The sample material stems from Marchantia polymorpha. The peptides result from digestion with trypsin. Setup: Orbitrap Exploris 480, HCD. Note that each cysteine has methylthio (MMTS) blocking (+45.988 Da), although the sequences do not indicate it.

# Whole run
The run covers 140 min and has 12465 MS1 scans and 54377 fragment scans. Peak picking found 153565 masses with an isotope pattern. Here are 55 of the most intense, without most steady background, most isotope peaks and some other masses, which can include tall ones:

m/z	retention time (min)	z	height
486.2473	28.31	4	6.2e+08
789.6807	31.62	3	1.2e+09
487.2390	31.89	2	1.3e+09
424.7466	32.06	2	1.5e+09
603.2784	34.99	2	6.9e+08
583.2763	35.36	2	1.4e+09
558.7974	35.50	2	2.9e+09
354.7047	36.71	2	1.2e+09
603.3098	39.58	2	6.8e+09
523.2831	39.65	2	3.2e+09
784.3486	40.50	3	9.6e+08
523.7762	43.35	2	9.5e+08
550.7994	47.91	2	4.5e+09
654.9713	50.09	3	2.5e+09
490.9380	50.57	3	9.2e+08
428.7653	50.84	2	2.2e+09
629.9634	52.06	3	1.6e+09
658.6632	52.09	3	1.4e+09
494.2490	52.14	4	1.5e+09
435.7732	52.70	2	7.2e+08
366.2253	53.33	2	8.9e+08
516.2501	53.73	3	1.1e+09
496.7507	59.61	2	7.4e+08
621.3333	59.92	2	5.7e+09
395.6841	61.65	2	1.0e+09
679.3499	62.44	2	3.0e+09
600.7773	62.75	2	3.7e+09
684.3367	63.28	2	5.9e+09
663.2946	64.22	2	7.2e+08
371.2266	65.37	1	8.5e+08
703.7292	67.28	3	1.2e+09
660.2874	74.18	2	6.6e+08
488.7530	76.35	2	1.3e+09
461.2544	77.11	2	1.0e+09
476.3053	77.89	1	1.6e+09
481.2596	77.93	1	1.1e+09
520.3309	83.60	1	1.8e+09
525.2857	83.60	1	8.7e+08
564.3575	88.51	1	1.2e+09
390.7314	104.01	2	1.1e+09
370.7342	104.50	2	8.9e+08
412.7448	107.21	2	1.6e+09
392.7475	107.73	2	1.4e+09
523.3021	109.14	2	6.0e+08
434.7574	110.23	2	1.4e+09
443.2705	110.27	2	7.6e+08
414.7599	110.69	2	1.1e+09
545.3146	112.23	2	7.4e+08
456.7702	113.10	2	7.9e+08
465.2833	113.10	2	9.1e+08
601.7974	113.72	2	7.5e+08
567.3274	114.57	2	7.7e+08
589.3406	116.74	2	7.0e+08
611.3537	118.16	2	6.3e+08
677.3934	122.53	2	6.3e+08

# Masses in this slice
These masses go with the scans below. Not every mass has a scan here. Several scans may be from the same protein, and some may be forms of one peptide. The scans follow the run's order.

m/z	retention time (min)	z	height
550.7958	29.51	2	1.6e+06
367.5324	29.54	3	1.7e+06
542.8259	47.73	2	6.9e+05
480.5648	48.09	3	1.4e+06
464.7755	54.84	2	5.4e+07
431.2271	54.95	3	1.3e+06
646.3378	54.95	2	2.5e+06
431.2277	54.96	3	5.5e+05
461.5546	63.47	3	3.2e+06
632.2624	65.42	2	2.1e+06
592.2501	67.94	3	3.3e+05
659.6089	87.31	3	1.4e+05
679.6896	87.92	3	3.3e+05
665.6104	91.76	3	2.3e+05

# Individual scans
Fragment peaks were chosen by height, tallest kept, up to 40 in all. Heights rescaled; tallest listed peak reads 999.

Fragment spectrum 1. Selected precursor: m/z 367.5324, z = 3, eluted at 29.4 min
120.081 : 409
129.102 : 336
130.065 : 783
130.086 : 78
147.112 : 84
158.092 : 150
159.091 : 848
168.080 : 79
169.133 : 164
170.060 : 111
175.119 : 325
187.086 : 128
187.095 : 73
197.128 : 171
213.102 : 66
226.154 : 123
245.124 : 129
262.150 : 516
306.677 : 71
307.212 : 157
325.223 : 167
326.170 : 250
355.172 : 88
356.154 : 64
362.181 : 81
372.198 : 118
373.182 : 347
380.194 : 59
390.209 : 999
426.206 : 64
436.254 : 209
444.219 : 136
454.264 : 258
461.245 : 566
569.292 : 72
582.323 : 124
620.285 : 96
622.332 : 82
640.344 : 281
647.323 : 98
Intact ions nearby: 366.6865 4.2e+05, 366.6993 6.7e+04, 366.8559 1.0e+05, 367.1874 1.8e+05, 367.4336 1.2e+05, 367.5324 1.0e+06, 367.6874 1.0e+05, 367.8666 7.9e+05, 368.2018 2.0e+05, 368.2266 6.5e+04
Annotated peaks:
y1: 175.119
y2: 262.150
y3: 390.209
y4: 461.245
y5: 647.323
b2: 226.154
b3: 325.223
b4: 454.264
b5: 640.344
y1-17: 158.092
y2-17: 245.124
y3-18: 372.198
y3-17: 373.182
y3-17^2+: 187.095
y4-17: 444.219
b3-18: 307.212
b4-18: 436.254
b5-18: 622.332
internal-PV-28: 169.133
internal-PV: 197.128
internal-PVE: 326.170
immonium W: 159.091
Possible identities: {"KPVEWAQSR": "99%"}

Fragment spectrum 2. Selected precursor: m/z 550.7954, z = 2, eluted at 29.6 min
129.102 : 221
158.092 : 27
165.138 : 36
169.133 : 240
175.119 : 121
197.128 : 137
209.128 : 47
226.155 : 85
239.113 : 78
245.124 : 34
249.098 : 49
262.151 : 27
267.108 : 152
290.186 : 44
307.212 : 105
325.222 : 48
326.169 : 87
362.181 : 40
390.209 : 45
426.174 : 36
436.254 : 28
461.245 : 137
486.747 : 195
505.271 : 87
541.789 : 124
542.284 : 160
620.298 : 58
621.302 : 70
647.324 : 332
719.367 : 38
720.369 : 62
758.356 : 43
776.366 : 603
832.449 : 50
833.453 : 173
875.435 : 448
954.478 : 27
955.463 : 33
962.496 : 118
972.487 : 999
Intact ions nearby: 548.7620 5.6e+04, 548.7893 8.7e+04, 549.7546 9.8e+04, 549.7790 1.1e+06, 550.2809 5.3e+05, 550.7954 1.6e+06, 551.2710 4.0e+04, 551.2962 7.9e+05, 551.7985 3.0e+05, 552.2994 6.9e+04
Same neutral mass as scan 1, at another charge and at about the same time. The peaks in common include scan 1's b2, b3, y1, y2, y3, y4 and y5.
Annotated peaks:
y1: 175.119
y2: 262.151
y3: 390.209
y4: 461.245
y5: 647.324
y6: 776.366
y7: 875.435
y8: 972.487
y8^2+: 486.747
b2: 226.155
b3: 325.222
y1-17: 158.092
y2-17: 245.124
y6-18: 758.356
y8-18: 954.478
y8-17: 955.463
b2-17: 209.128
b3-18: 307.212
b4-18: 436.254
parent-18^2+: 541.789
parent-17^2+: 542.284
internal-PV-28: 169.133
internal-PV: 197.128
internal-PVE: 326.169
Possible identities: {"KPVEWAQSR": "99%"}

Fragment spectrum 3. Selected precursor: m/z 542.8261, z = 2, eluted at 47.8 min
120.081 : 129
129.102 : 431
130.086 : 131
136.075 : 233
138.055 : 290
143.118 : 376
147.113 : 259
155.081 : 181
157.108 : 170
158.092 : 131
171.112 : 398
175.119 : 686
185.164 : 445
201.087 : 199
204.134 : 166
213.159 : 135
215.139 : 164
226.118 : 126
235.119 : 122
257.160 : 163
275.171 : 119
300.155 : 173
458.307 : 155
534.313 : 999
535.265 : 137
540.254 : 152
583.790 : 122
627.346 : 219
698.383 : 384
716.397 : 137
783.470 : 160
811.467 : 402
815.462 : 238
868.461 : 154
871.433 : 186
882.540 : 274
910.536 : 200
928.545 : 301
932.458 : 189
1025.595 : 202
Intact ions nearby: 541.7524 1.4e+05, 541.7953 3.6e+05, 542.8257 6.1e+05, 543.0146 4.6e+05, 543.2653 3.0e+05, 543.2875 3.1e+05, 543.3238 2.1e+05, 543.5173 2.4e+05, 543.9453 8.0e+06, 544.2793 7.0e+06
Annotated peaks:
y1: 175.119
y4: 458.307
y6: 716.397
y7: 815.462
y8: 928.545
b5: 627.346
b6: 698.383
b7: 811.467
b8: 910.536
y1-18: 157.108
y1-17: 158.092
y2-17: 257.160
a7: 783.470
a8: 882.540
parent-17^2+: 534.313
internal-LV-28: 185.164
internal-EA: 201.087
internal-LV: 213.159
Possible identities: {"RLVEEALVR": "99%"}

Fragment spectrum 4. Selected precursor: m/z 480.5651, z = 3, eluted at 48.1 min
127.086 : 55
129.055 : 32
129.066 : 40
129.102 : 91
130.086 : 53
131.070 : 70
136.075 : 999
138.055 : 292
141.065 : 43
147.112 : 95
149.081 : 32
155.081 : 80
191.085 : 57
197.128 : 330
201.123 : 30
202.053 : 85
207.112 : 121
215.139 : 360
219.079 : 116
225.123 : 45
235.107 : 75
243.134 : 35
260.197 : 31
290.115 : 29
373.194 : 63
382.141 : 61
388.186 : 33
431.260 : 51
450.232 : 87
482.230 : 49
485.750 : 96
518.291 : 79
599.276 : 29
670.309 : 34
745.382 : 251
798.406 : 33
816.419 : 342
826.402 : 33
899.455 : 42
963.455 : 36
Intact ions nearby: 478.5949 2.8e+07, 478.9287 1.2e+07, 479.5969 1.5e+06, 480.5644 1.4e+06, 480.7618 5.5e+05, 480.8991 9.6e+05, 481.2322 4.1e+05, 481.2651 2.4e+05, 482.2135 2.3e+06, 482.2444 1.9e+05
Annotated peaks:
y1: 147.112
y2: 260.197
y4: 431.260
y5: 518.291
y8: 745.382
y8^2+: 373.194
y9: 816.419
y10: 963.455
y10^2+: 482.230
y12^2+: 599.276
b2: 243.134
y1-18: 129.102
y1-17: 130.086
y9-18: 798.406
y10-64: 899.455
y10-64^2+: 450.232
b2-18: 225.123
b3-18: 388.186
a2: 215.139
internal-AG: 129.066
internal-GT[Dehydrated]: 141.065
internal-AM[Oxidation]-28: 191.085
internal-YA-28: 207.112
internal-AM[Oxidation]: 219.079
internal-YA: 235.107
internal-AM[Oxidation]A: 290.115
internal-YAM[Oxidation]: 382.141
immonium Y: 136.075
Possible identities: {"ELYAM[Oxidation]AGT[Dehydrated]SSGNLK": "50%", "ELYAM[Oxidation]AGTS[Dehydrated]SGNLK": "35%"}

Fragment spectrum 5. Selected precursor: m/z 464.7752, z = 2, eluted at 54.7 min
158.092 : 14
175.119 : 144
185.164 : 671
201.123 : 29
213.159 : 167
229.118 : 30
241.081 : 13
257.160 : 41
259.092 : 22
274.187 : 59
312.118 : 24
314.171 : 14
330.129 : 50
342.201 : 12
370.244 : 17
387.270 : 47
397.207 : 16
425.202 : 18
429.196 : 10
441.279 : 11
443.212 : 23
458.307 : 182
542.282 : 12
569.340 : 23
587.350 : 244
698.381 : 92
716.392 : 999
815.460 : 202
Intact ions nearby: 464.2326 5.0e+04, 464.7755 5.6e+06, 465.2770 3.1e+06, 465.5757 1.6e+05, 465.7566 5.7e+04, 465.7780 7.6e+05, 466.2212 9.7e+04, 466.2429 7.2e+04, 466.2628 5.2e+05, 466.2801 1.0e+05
Against scan 3, the neutral mass is about 156.10 Da lighter. Recurring here: that scan's y1, y4, y6 and y7. Moved by the same mass: that scan's b6 to 542.282 (b5 here).
Annotated peaks:
y1: 175.119
y2: 274.187
y3: 387.270
y4: 458.307
y5: 587.350
y6: 716.392
y7: 815.460
b2: 213.159
b3: 342.201
b5: 542.282
y1-17: 158.092
y2-17: 257.160
y3-17: 370.244
y4-17: 441.279
y5-18: 569.340
y6-18: 698.381
a2: 185.164
internal-VE-28: 201.123
internal-VE: 229.118
internal-EE-18: 241.081
internal-EE: 259.092
internal-EEA-18: 312.118
internal-EAL: 314.171
internal-EEA: 330.129
internal-VEEA: 429.196
internal-EEAL: 443.212
Possible identities: {"LVEEALVR": "99%"}

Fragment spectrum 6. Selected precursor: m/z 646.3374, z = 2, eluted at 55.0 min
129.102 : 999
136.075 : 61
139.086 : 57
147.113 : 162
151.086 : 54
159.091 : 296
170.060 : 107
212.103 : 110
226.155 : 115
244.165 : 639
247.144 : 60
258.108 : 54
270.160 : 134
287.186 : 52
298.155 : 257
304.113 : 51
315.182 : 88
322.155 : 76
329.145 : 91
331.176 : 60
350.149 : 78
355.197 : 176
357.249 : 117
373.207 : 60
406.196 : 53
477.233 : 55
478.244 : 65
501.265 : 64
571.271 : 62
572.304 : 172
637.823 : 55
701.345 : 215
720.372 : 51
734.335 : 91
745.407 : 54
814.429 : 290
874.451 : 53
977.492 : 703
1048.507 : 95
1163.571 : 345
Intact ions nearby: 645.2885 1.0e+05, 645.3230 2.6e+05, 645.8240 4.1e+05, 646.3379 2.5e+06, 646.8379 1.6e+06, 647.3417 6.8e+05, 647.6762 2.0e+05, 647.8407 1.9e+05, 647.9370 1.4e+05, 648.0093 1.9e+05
Annotated peaks:
y1: 147.113
y2: 244.165
y3: 373.207
y4: 501.265
y5: 572.304
y6: 701.345
y7: 814.429
y8: 977.492
y9: 1163.571
b2: 315.182
b3: 478.244
b5: 720.372
b8: 1048.507
y1-18: 129.102
y2-18: 226.155
y3-18: 355.197
b2-17: 298.155
a2: 287.186
parent-17^2+: 637.823
internal-QE: 258.108
internal-WY-28: 322.155
internal-EAQ: 329.145
internal-WY: 350.149
internal-YLE: 406.196
internal-YLEA: 477.233
immonium Y: 136.075
immonium W: 159.091
Possible identities: {"KWYLEAQEPK": "99%"}

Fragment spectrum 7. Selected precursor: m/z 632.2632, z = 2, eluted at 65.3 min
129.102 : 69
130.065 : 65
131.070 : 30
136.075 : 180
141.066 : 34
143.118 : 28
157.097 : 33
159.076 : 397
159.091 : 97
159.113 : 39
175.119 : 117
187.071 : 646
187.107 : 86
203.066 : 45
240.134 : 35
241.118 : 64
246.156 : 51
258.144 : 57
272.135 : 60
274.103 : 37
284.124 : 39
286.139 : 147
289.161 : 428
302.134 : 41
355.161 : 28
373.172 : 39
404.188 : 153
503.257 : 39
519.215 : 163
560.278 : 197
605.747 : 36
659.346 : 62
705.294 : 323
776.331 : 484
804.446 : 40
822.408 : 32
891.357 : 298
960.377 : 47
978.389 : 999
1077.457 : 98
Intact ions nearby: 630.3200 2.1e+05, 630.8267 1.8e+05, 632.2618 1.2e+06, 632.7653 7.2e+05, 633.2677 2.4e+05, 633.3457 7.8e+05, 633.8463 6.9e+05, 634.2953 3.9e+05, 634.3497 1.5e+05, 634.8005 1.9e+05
Annotated peaks:
y1: 175.119
y2: 289.161
y3: 404.188
y4: 519.215
y5: 705.294
y6: 776.331
y7: 891.357
y8: 978.389
y9: 1077.457
b2: 187.071
b3: 286.139
b4: 373.172
y2-17: 272.135
y8-18: 960.377
b4-18: 355.161
a2: 159.076
a3: 258.144
internal-VS-28: 159.113
internal-VS: 187.107
internal-SD: 203.066
internal-SDA: 274.103
internal-VSD-18: 284.124
internal-VSD: 302.134
immonium W: 159.091
Possible identities: {"DAVSDAWDDNR": "99%"}

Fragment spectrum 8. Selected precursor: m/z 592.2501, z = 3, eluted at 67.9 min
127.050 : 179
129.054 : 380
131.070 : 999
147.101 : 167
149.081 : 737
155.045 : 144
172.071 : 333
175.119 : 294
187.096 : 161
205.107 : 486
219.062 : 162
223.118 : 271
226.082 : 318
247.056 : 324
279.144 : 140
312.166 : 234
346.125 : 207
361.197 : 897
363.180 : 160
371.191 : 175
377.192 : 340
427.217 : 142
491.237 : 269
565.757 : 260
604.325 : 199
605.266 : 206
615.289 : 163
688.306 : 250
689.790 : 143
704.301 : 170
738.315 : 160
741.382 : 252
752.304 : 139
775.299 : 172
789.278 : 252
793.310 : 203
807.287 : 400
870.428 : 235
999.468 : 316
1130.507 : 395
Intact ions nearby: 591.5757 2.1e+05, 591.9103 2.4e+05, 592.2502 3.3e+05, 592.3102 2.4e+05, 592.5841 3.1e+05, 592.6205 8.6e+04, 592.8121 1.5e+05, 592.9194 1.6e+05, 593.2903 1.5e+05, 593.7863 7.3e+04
Annotated peaks:
y1: 175.119
y3: 363.180
y4: 491.237
y5: 604.325
y6: 741.382
y6^2+: 371.191
y7: 870.428
y8: 999.468
y9: 1130.507
y9^2+: 565.757
y10^2+: 615.289
y11^2+: 689.790
y12^2+: 738.315
b2: 172.071
b2-17: 155.045
internal-PCV: 346.125
Possible identities: {"GNQPCVMEEHLQGMR": "90%"}

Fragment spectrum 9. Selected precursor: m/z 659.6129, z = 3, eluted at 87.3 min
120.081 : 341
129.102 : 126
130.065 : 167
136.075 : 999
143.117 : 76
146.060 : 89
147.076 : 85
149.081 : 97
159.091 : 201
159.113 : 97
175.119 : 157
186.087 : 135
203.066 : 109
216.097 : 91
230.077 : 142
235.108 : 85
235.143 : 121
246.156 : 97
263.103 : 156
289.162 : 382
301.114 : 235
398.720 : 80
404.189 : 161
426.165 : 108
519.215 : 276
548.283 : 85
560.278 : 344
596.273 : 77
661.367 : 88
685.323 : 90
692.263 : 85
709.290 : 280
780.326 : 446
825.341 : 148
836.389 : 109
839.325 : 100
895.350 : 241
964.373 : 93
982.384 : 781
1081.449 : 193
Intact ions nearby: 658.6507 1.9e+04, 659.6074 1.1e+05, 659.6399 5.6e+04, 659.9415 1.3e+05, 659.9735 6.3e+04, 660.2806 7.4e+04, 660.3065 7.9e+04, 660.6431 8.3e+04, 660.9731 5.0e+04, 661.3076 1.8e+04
Compared with scan 7, the neutral mass is about 713.31 Da heavier. The peaks in common include that scan's y1, y2, y3 and y4.
Annotated peaks:
y1: 175.119
y2: 289.162
y3: 404.189
y4: 519.215
y5: 709.290
y6: 780.326
y7: 895.350
y8: 982.384
y9: 1081.449
b2: 263.103
b3: 426.165
b5: 596.273
b7: 825.341
y5-17: 692.263
y8-18: 964.373
a2: 235.108
internal-AN: 186.087
internal-SD: 203.066
internal-ND: 230.077
internal-AND: 301.114
immonium F: 120.081
immonium Y: 136.075
immonium W: 159.091
Possible identities: {"FDYVANDAVSDAW[Trp->Kynurenin]DDNR": "90%"}

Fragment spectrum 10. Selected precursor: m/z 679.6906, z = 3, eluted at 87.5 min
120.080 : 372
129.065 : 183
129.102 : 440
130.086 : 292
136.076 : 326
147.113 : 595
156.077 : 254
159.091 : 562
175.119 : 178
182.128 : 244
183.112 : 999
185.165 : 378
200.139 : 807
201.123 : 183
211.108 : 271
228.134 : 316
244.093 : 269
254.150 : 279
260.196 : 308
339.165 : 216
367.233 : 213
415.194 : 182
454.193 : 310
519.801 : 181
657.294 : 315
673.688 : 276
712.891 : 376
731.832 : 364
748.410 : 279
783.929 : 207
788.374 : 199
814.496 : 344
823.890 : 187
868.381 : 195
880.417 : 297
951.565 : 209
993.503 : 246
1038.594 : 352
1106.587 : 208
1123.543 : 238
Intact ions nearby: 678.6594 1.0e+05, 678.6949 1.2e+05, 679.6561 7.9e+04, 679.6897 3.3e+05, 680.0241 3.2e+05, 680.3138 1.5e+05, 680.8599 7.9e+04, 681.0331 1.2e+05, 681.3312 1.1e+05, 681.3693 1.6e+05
Annotated peaks:
y1: 147.113
y2: 260.196
y8: 814.496
y9: 951.565
y10: 1038.594
y10^2+: 519.801
y14^2+: 712.891
y15^2+: 748.410
y16^2+: 783.929
b2: 228.134
y1-18: 129.102
y1-17: 130.086
b2-17: 211.108
b3-17: 339.165
b4-17: 454.193
b9-18: 868.381
b15-18^2+: 731.832
b16-18^2+: 788.374
b17-18^2+: 823.890
a2: 200.139
parent-18^3+: 673.688
internal-AG: 129.065
internal-LS-18: 183.112
internal-LS: 201.123
internal-QD: 244.093
Possible identities: {"QVQDAAGDTLSHADALALIK": "90%"}

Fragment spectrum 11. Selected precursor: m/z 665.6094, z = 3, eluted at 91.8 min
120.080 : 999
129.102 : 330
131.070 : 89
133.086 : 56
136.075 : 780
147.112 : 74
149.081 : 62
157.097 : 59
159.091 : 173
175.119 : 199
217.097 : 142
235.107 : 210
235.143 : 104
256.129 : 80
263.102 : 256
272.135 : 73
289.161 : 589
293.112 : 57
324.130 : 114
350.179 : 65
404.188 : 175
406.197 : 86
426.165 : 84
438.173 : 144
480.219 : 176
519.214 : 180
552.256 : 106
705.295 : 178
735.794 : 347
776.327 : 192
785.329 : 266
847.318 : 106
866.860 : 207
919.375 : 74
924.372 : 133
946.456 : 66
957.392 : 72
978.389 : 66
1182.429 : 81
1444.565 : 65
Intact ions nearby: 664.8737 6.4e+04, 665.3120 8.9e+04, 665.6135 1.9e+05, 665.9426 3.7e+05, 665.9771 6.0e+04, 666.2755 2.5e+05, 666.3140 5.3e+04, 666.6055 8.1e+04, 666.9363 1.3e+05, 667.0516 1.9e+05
Compared with scan 9, this peptide measures about 17.99 Da heavier. The peaks in common include that scan's b2, b3, y1, y2, y3 and y4.
Annotated peaks:
y1: 175.119
y2: 289.161
y3: 404.188
y4: 519.214
y5: 705.295
y6: 776.327
y8: 978.389
y13^2+: 735.794
y14^2+: 785.329
y15^2+: 866.860
y16^2+: 924.372
b2: 263.102
b3: 426.165
b7: 847.318
y2-17: 272.135
a2: 235.107
immonium F: 120.080
immonium Y: 136.075
immonium W: 159.091
Possible identities: {"FDYVANDAVSDAWDDNR plus a sodium ion in place of a proton (+21.982 Da), site not determined": "90%"}

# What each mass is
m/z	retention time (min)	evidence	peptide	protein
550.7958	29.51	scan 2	KPVEWAQSR	Uncharacterized protein (A0A176WL04)
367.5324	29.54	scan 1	KPVEWAQSR	Uncharacterized protein (A0A176WL04)
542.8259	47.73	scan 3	RLVEEALVR	Uncharacterized protein (A0A176WL04)
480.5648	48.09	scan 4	ELYAM[Oxidation]AGT[Dehydrated]SSGNLK (site uncertain)	Uncharacterized protein (A0A176WL04)
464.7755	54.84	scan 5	LVEEALVR	Uncharacterized protein (A0A176WL04)
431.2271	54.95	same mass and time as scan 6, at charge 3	KWYLEAQEPK	Uncharacterized protein (A0A176WL04)
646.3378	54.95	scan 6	KWYLEAQEPK	Uncharacterized protein (A0A176WL04)
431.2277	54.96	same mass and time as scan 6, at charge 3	KWYLEAQEPK	Uncharacterized protein (A0A176WL04)
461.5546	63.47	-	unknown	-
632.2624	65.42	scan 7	DAVSDAWDDNR	Uncharacterized protein (A0A176WL04)
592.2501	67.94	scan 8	GNQPCVMEEHLQGMR	Uncharacterized protein (A0A176WL04)
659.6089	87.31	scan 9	FDYVANDAVSDAW[Trp->Kynurenin]DDNR	Uncharacterized protein (A0A176WL04)
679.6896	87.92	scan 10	QVQDAAGDTLSHADALALIK	Uncharacterized protein (A0A176WL04)
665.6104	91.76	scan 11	FDYVANDAVSDAWDDNR with a sodium ion in place of a proton (+21.982 Da); the site is not settled	Uncharacterized protein (A0A176WL04)

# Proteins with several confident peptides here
- Scans 1, 2, 3, 4, 5, 6, 7, 8, 9, 10 and 11: 9 peptides of Uncharacterized protein (AXG93_399s1250, A0A176WL04). These scans cover residues 2097-2105, 2115-2170, 2176-2190 and 2197-2210 of its 2243 residues.